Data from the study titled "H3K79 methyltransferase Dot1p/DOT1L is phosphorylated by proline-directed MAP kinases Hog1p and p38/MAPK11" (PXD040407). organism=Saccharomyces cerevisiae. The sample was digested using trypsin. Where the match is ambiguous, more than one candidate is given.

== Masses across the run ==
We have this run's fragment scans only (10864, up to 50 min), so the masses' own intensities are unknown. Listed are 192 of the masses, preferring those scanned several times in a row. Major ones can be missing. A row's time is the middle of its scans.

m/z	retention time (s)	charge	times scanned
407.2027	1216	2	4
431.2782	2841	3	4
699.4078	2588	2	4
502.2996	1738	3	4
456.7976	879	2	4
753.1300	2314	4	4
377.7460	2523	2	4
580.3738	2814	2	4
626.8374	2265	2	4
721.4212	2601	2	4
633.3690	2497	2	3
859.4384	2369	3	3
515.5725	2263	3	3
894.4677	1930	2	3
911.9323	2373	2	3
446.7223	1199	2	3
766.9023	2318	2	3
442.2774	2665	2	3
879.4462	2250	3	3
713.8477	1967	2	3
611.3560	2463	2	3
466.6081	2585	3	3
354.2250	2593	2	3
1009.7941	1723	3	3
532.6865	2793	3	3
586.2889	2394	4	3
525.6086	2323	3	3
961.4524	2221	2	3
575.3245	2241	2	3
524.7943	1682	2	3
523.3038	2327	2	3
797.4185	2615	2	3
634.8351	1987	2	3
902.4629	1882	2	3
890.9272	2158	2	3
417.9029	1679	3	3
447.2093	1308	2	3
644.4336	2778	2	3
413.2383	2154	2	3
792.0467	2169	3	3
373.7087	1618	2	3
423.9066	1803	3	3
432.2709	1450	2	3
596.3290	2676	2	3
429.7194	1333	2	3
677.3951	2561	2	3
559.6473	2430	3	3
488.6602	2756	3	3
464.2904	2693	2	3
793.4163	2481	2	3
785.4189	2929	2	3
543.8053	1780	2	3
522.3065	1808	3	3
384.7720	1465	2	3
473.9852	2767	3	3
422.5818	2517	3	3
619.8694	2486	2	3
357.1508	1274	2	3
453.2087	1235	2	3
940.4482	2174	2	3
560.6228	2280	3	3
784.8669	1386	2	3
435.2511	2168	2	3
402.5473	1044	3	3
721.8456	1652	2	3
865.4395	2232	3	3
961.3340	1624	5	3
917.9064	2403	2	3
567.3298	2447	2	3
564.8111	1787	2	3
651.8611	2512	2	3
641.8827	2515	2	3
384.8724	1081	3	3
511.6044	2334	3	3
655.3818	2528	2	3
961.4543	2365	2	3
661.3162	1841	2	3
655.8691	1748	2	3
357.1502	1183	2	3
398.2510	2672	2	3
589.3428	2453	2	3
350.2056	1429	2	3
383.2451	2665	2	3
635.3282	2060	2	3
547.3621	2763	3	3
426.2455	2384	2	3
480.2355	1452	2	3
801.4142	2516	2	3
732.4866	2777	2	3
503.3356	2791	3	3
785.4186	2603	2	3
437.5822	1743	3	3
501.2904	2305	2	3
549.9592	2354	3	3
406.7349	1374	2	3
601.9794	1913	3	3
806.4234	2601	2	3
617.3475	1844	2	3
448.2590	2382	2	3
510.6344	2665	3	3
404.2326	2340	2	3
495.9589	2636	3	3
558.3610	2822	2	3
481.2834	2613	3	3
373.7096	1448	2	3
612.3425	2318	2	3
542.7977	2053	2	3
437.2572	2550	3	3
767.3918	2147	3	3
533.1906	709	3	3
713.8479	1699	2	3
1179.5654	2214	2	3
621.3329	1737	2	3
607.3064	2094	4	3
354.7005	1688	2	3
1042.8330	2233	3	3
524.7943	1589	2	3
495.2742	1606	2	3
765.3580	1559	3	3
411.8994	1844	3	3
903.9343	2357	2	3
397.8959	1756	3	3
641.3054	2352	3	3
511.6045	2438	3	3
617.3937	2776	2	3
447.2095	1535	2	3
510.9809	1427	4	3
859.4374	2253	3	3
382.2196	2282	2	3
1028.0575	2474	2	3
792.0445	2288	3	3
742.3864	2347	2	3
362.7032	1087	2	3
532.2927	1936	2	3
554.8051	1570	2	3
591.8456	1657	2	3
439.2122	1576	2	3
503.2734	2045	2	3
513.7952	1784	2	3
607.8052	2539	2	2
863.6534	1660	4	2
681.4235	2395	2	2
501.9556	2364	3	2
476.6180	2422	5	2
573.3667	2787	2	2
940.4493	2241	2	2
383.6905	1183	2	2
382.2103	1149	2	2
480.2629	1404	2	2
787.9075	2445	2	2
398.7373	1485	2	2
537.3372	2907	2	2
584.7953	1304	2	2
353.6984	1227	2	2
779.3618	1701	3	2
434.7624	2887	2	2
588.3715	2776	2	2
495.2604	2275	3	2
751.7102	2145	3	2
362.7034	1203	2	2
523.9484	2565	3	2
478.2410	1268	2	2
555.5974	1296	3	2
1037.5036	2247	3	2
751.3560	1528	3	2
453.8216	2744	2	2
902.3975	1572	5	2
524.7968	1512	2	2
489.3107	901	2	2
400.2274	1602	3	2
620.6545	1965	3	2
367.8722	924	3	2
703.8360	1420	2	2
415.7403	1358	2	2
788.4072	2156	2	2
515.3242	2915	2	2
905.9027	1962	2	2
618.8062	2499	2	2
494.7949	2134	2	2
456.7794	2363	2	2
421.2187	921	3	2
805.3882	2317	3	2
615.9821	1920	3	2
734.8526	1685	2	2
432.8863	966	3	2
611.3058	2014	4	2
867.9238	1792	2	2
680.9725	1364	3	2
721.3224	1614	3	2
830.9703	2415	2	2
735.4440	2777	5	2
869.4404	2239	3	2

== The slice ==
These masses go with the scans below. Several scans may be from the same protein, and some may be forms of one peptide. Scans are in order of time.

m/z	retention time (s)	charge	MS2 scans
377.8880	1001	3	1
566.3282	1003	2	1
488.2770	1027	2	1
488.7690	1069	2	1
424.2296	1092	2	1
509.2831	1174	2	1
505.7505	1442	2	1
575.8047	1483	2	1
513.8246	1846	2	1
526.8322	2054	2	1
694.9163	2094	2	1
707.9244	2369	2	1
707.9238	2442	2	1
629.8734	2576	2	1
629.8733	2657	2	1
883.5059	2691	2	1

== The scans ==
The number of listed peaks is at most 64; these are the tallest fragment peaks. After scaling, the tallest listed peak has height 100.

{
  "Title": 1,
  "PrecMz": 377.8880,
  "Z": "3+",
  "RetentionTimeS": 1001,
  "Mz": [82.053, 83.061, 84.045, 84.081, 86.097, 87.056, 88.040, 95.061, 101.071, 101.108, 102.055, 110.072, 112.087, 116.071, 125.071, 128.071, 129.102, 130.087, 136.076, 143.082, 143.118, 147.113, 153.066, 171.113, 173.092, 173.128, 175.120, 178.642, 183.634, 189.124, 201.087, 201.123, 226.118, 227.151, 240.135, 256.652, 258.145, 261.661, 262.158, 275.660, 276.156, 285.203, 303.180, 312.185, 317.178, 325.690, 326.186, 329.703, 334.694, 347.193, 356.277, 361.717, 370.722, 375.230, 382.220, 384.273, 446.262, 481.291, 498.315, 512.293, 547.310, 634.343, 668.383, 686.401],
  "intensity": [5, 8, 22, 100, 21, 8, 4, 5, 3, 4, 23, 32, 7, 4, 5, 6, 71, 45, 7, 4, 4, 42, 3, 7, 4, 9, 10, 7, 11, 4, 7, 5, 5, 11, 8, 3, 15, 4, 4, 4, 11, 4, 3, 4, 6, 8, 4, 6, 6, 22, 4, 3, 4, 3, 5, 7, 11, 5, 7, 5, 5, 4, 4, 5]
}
Peak annotations:
147.113  y1 +K
276.156  y2 +E
347.193  y3 +A
446.262  y4 +V
547.310  y5 +T
634.343  y6 +S
285.203  b2 +RK
384.273  b3 +V
498.315  b4 +N
686.401  b6 +ST
129.102  y1-H2O
130.087  y1-NH3
258.145  y2-H2O
183.634  b3-H2O++
481.291  b4-NH3
668.383  b6-H2O
334.694  b6-H2O++
356.277  a3
84.045  imm E-H2O
84.081  imm K-NH3
87.056  imm N
101.108  imm K
102.055  imm E
112.087  imm R-NH3
First choice: RKVNSTVAEK 99%

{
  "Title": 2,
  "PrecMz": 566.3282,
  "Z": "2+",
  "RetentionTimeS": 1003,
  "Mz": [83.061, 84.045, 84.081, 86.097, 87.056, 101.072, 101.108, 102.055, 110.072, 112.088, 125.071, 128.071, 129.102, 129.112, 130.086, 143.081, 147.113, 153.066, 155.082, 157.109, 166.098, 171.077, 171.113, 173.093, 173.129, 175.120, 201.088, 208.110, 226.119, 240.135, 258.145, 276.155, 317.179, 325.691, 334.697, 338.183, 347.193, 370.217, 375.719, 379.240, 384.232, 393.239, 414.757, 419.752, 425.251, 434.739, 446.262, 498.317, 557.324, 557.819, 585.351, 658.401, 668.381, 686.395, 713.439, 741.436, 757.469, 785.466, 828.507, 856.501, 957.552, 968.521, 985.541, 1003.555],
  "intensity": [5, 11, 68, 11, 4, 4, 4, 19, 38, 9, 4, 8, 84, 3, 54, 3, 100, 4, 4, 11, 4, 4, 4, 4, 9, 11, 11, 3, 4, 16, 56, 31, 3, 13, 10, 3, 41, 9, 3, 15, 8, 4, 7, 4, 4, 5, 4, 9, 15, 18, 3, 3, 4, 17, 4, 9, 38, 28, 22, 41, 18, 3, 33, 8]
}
Same neutral mass as scan 1, at another charge and at about the same time. The peaks in common include scan 1's b4, b6, y1, y2, y3 and y4.
Peak annotations:
147.113  y1 +K
276.155  y2 +E
347.193  y3 +A
446.262  y4 +V
498.317  b4
585.351  b5 +S
686.395  b6 +T
785.466  b7 +V
393.239  b7++
856.501  b8 +A
985.541  b9 +E
129.102  y1-H2O
130.086  y1-NH3
258.145  y2-H2O
668.381  b6-H2O
334.697  b6-H2O++
384.232  b7-H2O++
419.752  b8-H2O++
968.521  b9-NH3
129.112  a1
658.401  a6
757.469  a7
828.507  a8
957.552  a9
557.324  p-H2O++
557.819  p-NH3++
171.113  int VA
173.093  int AE-CO
201.088  int AE
84.045  imm E-H2O
84.081  imm K-NH3
87.056  imm N
101.108  imm K
102.055  imm E
112.088  imm R-NH3
First choice: RKVNSTVAEK 99%

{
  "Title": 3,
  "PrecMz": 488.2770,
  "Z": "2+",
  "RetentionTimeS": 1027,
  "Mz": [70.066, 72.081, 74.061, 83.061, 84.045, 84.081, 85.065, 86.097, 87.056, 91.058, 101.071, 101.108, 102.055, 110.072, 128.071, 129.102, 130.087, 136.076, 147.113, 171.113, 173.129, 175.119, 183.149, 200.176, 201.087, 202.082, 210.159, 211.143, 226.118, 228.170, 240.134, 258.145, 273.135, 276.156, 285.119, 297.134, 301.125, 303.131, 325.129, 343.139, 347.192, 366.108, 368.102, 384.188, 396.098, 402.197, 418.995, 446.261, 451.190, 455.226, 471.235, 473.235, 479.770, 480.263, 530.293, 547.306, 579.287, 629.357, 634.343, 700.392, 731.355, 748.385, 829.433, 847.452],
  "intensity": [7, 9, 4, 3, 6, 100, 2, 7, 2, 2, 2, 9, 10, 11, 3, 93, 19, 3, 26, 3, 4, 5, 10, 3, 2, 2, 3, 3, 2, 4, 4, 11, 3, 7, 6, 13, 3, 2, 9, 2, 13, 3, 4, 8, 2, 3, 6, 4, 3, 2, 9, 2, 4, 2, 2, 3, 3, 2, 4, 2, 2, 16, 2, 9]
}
Against scan 2, the neutral mass is about 156.10 Da lighter. Recurring here: scan 2's y1, y2, y3 and y4. Shifted by that mass: that scan's b6 to 530.293 (b5 here), b7 to 629.357 (b6 here), b8 to 700.392 (b7 here).
Peak annotations:
147.113  y1 +K
276.156  y2 +E
347.192  y3 +A
446.261  y4 +V
547.306  y5 +T
634.343  y6 +S
748.385  y7 +N
847.452  y8 +V
228.170  b2 +KV
530.293  b5 +NST
629.357  b6 +V
700.392  b7 +A
129.102  y1-H2O
130.087  y1-NH3
258.145  y2-H2O
731.355  y7-NH3
210.159  b2-H2O
211.143  b2-NH3
101.108  a1
200.176  a2
285.119  int NST-H2O
303.131  int NST
402.197  int VNST
72.081  imm V
74.061  imm T
84.045  imm E-H2O
84.081  imm K-NH3
87.056  imm N
102.055  imm E
First choice: KVNSTVAEK 99%

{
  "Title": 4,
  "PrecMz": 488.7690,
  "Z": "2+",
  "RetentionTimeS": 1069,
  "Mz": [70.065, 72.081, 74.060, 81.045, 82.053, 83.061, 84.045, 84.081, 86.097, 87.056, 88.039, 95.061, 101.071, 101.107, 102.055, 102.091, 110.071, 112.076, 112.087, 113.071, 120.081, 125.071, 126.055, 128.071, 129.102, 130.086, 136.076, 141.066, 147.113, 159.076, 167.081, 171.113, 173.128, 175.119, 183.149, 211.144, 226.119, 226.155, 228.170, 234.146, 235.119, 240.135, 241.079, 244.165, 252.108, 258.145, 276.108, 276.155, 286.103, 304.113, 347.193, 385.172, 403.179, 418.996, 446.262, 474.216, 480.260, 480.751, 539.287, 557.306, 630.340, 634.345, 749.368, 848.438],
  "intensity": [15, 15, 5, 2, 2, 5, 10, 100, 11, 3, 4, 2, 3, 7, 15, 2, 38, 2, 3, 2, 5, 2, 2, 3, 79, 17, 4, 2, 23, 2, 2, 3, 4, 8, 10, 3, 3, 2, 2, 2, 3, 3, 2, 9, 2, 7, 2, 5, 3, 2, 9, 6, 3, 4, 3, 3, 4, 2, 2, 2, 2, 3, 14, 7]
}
Relative to scan 3, this peptide measures about 0.98 Da heavier. The peaks in common include that scan's b2, y1, y2, y3, y4 and y6. Shifted by that mass: scan 3's b6 to 630.340, y7 to 749.368, y8 to 848.438.
Peak annotations:
147.113  y1 +K
276.155  y2 +E
347.193  y3 +A
446.262  y4 +V
634.345  y6 +ST
749.368  y7 +N(deam)
848.438  y8 +V
228.170  b2 +KV
630.340  b6
129.102  y1-H2O
130.086  y1-NH3
258.145  y2-H2O
211.144  b2-NH3
101.107  a1
480.260  p-NH3++
286.103  int N(deam)ST-H2O
304.113  int N(deam)ST
72.081  imm V
74.060  imm T
84.045  imm E-H2O
84.081  imm K-NH3
102.055  imm E
First choice: KVN(deam)STVAEK 99%

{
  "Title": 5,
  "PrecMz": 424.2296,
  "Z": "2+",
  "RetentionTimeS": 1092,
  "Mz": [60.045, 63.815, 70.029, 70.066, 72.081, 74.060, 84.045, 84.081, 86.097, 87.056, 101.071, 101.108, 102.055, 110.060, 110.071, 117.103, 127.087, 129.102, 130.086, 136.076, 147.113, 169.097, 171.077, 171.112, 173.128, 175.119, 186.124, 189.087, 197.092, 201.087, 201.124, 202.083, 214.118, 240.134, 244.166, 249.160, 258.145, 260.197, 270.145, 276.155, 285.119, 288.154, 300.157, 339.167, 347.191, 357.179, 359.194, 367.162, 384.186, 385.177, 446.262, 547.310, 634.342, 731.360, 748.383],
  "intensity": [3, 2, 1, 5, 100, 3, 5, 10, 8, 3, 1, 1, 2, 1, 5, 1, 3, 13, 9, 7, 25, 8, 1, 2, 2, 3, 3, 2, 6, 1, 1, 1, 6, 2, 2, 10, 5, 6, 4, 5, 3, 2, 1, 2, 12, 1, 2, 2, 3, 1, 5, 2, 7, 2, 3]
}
Against scan 3, the neutral mass is about 128.09 Da lighter. The peaks in common include that scan's y1, y2, y3, y4, y5, y6 and y7.
Peak annotations:
147.113  y1 +K
276.155  y2 +E
347.191  y3 +A
446.262  y4 +V
547.310  y5 +T
634.342  y6 +S
748.383  y7 +N
214.118  b2 +VN
129.102  y1-H2O
130.086  y1-NH3
258.145  y2-H2O
731.360  y7-NH3
197.092  b2-NH3
384.186  b4-H2O
385.177  b4-NH3
186.124  a2
171.077  int ST-H2O
171.112  int VA
173.128  int TV-CO
189.087  int ST
201.087  int AE
201.124  int TV
202.083  int NS
270.145  int STV-H2O
288.154  int STV
300.157  int VAE
359.194  int STVA
60.045  imm S
72.081  imm V
74.060  imm T
84.045  imm E-H2O
84.081  imm K-NH3
87.056  imm N
101.108  imm K
102.055  imm E
First choice: VNSTVAEK 99%

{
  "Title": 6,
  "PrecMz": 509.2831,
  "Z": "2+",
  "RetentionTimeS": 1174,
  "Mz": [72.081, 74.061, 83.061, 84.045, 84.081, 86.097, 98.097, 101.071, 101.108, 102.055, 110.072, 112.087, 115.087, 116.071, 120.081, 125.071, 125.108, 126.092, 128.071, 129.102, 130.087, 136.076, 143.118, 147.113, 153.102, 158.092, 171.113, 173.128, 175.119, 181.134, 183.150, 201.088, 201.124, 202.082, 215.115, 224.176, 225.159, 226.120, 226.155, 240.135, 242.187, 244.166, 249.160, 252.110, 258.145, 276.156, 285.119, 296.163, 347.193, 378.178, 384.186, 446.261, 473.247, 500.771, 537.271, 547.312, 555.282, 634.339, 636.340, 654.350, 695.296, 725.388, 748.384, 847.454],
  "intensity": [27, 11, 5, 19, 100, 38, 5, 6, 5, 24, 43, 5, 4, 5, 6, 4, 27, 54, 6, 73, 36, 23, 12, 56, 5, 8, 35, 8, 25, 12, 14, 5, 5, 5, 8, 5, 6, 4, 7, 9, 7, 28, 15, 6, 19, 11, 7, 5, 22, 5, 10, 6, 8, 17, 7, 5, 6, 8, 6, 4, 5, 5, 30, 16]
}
Compared with scan 3, the neutral mass is about 42.01 Da heavier. Shared peaks include that scan's y1, y2, y3, y4, y5, y6, y7 and y8.
Peak annotations:
147.113  y1 +K
276.156  y2 +E
347.193  y3 +A
446.261  y4 +V
547.312  y5 +T
634.339  y6 +S
748.384  y7 +N
847.454  y8 +V
171.113  b1 +(ac)-K
129.102  y1-H2O
130.087  y1-NH3
258.145  y2-H2O
555.282  b5-NH3
654.350  b6-NH3
725.388  b7-NH3
143.118  a1
242.187  a2
500.771  p-NH3++
72.081  imm V
74.061  imm T
84.045  imm E-H2O
84.081  imm K-NH3
101.108  imm K
102.055  imm E
First choice: (ac)-KVNSTVAEK 90%

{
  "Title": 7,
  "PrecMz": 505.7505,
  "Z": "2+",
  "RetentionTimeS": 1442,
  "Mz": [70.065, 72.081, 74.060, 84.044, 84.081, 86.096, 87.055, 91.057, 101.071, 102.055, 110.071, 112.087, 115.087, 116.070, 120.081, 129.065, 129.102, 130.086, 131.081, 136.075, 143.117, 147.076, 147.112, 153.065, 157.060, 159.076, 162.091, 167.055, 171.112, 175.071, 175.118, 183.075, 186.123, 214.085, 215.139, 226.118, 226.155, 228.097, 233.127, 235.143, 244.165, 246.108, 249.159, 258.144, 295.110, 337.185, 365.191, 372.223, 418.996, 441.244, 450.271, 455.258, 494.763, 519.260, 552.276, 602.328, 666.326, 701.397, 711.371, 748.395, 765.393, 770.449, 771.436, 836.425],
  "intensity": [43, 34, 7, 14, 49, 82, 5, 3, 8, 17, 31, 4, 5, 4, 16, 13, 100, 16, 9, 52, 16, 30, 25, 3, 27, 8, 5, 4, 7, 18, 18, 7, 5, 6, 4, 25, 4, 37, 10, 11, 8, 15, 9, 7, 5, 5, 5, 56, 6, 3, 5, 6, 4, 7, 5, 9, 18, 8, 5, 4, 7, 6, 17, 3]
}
Peak annotations:
147.112  y1 +K
372.223  y3 +PQ
519.260  y4 +M(ox)
666.326  y5 +F
765.393  y6 +V
836.425  y7 +A
175.071  b2 +SS
246.108  b3 +A
129.102  y1-H2O
130.086  y1-NH3
258.144  y2-NH3
455.258  y4-CH4SO
602.328  y5-CH4SO
701.397  y6-CH4SO
157.060  b2-H2O
228.097  b3-H2O
147.076  a2
70.065  imm P
72.081  imm V
84.044  imm Q-NH3
84.081  imm K-NH3
101.071  imm Q
120.081  imm F
First choice: SSAVFM(ox)PQK 99%

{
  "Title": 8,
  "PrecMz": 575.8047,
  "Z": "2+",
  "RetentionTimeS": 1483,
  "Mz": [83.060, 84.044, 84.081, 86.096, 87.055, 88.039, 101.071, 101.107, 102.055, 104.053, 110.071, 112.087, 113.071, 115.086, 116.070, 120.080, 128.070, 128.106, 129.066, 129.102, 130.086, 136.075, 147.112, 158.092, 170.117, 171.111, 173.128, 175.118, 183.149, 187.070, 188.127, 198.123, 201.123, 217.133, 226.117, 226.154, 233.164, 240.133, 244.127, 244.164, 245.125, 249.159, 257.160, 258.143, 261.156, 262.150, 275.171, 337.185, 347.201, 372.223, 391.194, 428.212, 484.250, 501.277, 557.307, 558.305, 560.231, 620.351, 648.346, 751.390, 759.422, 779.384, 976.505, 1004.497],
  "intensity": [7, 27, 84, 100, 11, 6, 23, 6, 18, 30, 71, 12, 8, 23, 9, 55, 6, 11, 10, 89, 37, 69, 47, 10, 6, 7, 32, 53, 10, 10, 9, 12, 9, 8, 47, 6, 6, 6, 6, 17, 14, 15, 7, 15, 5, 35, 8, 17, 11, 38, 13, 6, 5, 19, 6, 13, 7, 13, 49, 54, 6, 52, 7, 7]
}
Peak annotations:
147.112  y1 +K
275.171  y2 +Q
372.223  y3 +P
501.277  b5
648.346  b6 +F
779.384  b7 +M
1004.497  b9 +PQ
129.102  y1-H2O
130.086  y1-NH3
257.160  y2-H2O
258.143  y2-NH3
484.250  b5-NH3
620.351  a6
751.390  a7
976.505  a9
84.044  imm Q-NH3
84.081  imm K-NH3
101.071  imm Q
101.107  imm K
104.053  imm M
112.087  imm R-NH3
120.080  imm F
First choice: RSSAVFMPQK 99%

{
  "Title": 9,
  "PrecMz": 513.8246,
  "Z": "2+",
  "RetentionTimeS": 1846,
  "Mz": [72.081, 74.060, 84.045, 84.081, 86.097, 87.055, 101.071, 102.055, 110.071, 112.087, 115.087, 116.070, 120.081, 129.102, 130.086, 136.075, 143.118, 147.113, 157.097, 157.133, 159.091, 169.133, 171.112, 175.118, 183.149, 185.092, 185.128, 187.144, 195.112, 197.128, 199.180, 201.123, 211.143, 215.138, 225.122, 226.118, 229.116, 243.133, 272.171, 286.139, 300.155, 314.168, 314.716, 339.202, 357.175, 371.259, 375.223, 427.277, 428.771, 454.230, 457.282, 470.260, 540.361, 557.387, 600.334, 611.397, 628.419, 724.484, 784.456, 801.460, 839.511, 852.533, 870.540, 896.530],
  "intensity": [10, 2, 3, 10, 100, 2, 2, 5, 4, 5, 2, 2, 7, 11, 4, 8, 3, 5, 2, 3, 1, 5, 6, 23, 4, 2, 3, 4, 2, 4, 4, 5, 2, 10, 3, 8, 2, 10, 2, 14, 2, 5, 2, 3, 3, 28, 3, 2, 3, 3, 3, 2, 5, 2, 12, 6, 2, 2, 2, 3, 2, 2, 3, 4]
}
Peak annotations:
175.118  y1 +R
557.387  y4 +LLR
628.419  y5 +A
314.716  y5++
371.259  y6++ +L
428.771  y7++ +D
457.282  y8++ +G
171.112  b2 +LG
286.139  b3 +D
470.260  b5 +LA
852.533  b8 +LLR
427.277  y3-NH3
540.361  y4-NH3
611.397  y5-NH3
724.484  y6-NH3
839.511  y7-NH3
896.530  y8-NH3
143.118  a2
157.133  int LA-CO
185.128  int LA
201.123  int DL-CO
229.116  int DL
300.155  int DLA
357.175  int GDLA
86.097  imm L/I
112.087  imm R-NH3
First choice: LGDLALLRR 99%

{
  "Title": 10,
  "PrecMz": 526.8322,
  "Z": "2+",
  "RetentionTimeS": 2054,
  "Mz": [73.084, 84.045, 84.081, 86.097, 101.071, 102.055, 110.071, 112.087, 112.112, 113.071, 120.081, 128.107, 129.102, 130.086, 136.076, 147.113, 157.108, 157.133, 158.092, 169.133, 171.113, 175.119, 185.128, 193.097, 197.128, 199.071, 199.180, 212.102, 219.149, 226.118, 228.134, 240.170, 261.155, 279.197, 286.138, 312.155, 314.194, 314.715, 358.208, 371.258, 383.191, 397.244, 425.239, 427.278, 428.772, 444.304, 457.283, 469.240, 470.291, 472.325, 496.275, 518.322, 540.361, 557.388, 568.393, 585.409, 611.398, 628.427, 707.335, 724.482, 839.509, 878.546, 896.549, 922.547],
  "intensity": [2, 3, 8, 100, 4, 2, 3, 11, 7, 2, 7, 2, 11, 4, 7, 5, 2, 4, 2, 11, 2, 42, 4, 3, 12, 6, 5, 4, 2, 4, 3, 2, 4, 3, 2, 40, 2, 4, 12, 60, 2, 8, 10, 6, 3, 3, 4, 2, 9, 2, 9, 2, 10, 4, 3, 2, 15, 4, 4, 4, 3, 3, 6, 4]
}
Relative to scan 9, this peptide measures about 26.02 Da heavier. Recurring here: scan 9's y1, y4, y5, y5++, y6++, y7++ and y8++. Moved by the same mass: scan 9's b2 to 197.128, b3 to 312.155, b5 to 496.275, b8 to 878.546.
Peak annotations:
175.119  y1 +R
444.304  y3 +LR
557.388  y4 +L
279.197  y4++
628.427  y5 +A
314.715  y5++
371.258  y6++ +L
428.772  y7++ +D
457.283  y8++ +G
197.128  b2 +(+26)-LG
312.155  b3 +D
425.239  b4 +L
496.275  b5 +A
878.546  b8 +LLR
157.108  y1-H2O
158.092  y1-NH3
314.194  y2-NH3
427.278  y3-NH3
540.361  y4-NH3
611.398  y5-NH3
724.482  y6-NH3
839.509  y7-NH3
112.112  a1
169.133  a2
397.244  a4
518.322  p-NH3++
157.133  int LA-CO
185.128  int LA
286.138  int GDL
86.097  imm L/I
112.087  imm R-NH3
First choice: (+26)-LGDLALLRR 80%

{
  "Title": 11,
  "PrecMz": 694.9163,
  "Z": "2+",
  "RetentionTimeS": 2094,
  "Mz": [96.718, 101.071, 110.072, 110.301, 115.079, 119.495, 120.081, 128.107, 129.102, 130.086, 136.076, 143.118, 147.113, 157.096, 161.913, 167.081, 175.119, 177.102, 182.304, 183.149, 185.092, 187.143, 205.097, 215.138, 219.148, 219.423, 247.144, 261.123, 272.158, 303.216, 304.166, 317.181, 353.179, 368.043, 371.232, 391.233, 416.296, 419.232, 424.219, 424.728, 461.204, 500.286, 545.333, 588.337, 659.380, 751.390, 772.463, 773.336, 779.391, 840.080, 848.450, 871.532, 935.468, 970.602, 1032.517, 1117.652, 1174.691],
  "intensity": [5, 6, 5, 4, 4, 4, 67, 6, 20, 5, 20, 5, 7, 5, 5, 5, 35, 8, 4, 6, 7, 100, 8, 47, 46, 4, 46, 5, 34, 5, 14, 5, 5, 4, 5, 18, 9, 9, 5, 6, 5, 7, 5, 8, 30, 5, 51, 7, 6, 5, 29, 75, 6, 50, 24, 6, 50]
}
Peak annotations:
175.119  y1 +R
303.216  y2 +K
416.296  y3 +I
545.333  y4 +E
659.380  y5 +N
772.463  y6 +I
871.532  y7 +V
970.602  y8 +V
1174.691  y10 +GF
215.138  b2 +TL
272.158  b3 +G
419.232  b4 +F
500.286  b5-H2O
187.143  a2
391.233  a4
177.102  int GF-CO
205.097  int GF
219.148  int FV-CO
247.144  int FV
304.166  int GFV
120.081  imm F
First choice: TLGFVVINEIKR 99%

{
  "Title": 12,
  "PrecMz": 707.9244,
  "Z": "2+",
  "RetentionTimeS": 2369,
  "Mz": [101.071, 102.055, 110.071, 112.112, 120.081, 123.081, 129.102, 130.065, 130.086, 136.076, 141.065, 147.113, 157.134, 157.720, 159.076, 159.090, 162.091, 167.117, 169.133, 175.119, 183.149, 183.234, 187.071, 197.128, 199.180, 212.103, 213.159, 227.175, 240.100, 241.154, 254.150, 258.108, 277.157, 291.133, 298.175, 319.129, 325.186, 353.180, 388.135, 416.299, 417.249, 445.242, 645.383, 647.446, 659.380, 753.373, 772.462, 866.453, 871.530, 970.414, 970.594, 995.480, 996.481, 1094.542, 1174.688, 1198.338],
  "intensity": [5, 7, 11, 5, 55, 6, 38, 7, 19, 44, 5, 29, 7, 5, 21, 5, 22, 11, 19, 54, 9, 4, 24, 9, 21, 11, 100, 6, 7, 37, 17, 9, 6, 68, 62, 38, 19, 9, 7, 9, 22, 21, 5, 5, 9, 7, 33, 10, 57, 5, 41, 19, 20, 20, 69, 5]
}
Relative to scan 11, this peptide measures about 26.02 Da heavier. Shared peaks include scan 11's y1, y3, y5, y6, y7, y8 and y10. Shifted by that mass: scan 11's b2 to 241.154, b3 to 298.175, b4 to 445.242.
Peak annotations:
175.119  y1 +R
416.299  y3 +IK
659.380  y5 +NE
772.462  y6 +I
871.530  y7 +V
970.594  y8 +V
1174.688  y10 +GF
241.154  b2 +(+26)-TL
298.175  b3 +G
445.242  b4 +F
213.159  a2
417.249  a4
102.055  imm E
120.081  imm F
First choice: (+26)-TLGFVVINEIKR 70%

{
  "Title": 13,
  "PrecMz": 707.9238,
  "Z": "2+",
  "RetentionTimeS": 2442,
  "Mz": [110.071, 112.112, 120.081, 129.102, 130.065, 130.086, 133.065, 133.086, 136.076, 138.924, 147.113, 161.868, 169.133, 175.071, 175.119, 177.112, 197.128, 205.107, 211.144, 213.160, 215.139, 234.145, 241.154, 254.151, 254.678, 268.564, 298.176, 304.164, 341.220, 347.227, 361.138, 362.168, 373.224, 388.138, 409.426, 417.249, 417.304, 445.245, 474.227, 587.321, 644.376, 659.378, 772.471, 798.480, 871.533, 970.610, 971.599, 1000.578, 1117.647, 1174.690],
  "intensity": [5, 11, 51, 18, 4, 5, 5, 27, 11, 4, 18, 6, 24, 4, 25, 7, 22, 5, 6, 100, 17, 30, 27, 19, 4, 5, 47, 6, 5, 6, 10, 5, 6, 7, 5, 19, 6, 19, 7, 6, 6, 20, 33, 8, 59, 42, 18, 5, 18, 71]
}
Relative to scan 11, this peptide measures about 26.02 Da heavier. Recurring here: that scan's y1, y5, y6, y7, y8 and y10. Shifted by that mass: that scan's b2 to 241.154, b3 to 298.176, b4 to 445.245.
Peak annotations:
175.119  y1 +R
659.378  y5
772.471  y6 +I
871.533  y7 +V
970.610  y8 +V
1174.690  y10 +GF
241.154  b2 +(+26)-TL
298.176  b3 +G
445.245  b4 +F
213.160  a2
417.249  a4
304.164  int GFV
120.081  imm F
First choice: (+26)-TLGFVVINEIKR 80%

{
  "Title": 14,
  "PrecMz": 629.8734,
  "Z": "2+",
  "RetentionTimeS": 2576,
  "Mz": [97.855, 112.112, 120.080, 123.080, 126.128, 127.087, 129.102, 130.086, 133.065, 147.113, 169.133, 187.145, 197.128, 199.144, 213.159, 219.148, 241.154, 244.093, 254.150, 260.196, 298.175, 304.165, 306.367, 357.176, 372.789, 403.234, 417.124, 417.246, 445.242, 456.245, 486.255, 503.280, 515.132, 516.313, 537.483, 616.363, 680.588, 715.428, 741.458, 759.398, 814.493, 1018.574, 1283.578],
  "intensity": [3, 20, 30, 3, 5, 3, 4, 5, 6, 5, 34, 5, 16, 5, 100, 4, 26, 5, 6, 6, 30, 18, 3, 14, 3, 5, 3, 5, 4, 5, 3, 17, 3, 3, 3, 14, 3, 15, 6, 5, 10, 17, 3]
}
Peak annotations:
147.113  y1 +K
260.196  y2 +I
503.280  y4 +NE
616.363  y5 +I
715.428  y6 +V
814.493  y7 +V
1018.574  y9 +GF
241.154  b2 +(+26)-TL
298.175  b3 +G
445.242  b4 +F
129.102  y1-H2O
130.086  y1-NH3
486.255  y4-NH3
213.159  a2
417.246  a4
199.144  int VV
244.093  int NE
304.165  int GFV
357.176  int INE
403.234  int GFVV
456.245  int VINE
120.080  imm F
First choice: (+26)-TLGFVVINEIK 80%

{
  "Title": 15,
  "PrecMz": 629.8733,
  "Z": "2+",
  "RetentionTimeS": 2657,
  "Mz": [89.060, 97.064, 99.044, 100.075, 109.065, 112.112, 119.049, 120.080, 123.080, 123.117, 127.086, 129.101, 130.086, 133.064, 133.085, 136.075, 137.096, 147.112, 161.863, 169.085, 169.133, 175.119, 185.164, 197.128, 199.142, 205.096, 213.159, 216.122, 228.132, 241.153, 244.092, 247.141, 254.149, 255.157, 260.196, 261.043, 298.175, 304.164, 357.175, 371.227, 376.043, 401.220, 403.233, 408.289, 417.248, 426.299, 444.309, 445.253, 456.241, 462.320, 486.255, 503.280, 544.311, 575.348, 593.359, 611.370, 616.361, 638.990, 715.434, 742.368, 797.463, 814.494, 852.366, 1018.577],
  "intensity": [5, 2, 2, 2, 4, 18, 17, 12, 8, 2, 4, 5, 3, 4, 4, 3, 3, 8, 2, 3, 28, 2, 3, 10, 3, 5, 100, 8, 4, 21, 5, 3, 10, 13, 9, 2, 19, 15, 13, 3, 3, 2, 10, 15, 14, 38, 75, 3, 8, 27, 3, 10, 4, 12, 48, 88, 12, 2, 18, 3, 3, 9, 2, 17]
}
Peak annotations:
147.112  y1 +K
260.196  y2 +I
503.280  y4 +NE
616.361  y5 +I
715.434  y6 +V
814.494  y7 +V
1018.577  y9 +GF
241.153  b2 +(+26)-TL
298.175  b3 +G
544.311  b5 +FV
129.101  y1-H2O
130.086  y1-NH3
371.227  y3-H2O
486.255  y4-NH3
797.463  y7-NH3
100.075  a1
213.159  a2
304.164  int GFV
357.175  int INE
403.233  int GFVV
417.248  int LGFV
456.241  int VINE
120.080  imm F
First choice: (+26)-TLGFVVINEIK 85%

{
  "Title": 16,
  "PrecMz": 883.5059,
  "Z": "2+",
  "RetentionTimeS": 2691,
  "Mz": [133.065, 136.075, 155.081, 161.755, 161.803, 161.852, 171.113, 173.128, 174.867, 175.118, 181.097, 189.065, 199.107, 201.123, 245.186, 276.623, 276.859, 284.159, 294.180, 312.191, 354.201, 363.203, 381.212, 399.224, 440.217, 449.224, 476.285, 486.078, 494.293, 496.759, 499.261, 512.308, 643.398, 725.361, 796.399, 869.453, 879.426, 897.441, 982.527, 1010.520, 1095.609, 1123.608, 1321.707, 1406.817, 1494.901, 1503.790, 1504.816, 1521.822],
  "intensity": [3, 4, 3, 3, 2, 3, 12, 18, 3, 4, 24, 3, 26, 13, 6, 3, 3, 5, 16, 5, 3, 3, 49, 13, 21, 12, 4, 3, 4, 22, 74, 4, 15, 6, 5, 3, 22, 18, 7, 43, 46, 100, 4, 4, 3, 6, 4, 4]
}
Peak annotations:
245.186  y2 +LL
643.398  y6
499.261  b4
725.361  b6 +PE
796.399  b7 +A
897.441  b8 +T
449.224  b8++
1010.520  b9 +L
1123.608  b10 +L
1321.707  b12 +PT
1521.822  b14 +LS
879.426  b8-H2O
440.217  b8-H2O++
496.759  b9-H2O++
982.527  a9
1095.609  a10
171.113  int PT-CO
173.128  int LS-CO
181.097  int PT-H2O
199.107  int PT
201.123  int LS
294.180  int LPT-H2O
312.191  int LPT
399.224  int PTLS
512.308  int PTLSL
First choice: RINDPEATLLPTLSLL 99%

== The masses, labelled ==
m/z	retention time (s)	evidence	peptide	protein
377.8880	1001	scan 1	RKVNSTVAEK	SSD1
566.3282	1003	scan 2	RKVNSTVAEK	SSD1
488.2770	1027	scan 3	KVNSTVAEK	SSD1
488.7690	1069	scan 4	KVN(deam)STVAEK	SSD1
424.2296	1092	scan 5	VNSTVAEK	SSD1
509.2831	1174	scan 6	(ac)-KVNSTVAEK	SSD1
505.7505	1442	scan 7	SSAVFM(ox)PQK	SSD1
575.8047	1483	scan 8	RSSAVFMPQK	SSD1
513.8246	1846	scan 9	LGDLALLRR	SSD1
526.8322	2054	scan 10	(+26)-LGDLALLRR (uncertain)	SSD1, if the peptide is right
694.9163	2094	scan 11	TLGFVVINEIKR	SSD1
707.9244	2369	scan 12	(+26)-TLGFVVINEIKR (uncertain)	SSD1, if the peptide is right
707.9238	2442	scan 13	(+26)-TLGFVVINEIKR (uncertain)	SSD1, if the peptide is right
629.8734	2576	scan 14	(+26)-TLGFVVINEIK (uncertain)	SSD1, if the peptide is right
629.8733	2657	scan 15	(+26)-TLGFVVINEIK	SSD1
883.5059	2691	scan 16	RINDPEATLLPTLSLL	SSD1

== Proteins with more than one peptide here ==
- Scans 1, 2, 3, 4, 5, 6, 7, 8, 9, 11, 15 and 16: 9 peptides of Protein SSD1 (SSD1, P24276). These scans cover residues 750-759, 844-859, 877-897 and 902-910 of its 1250 residues. Scans 10, 12, 13 and 14 may belong here too.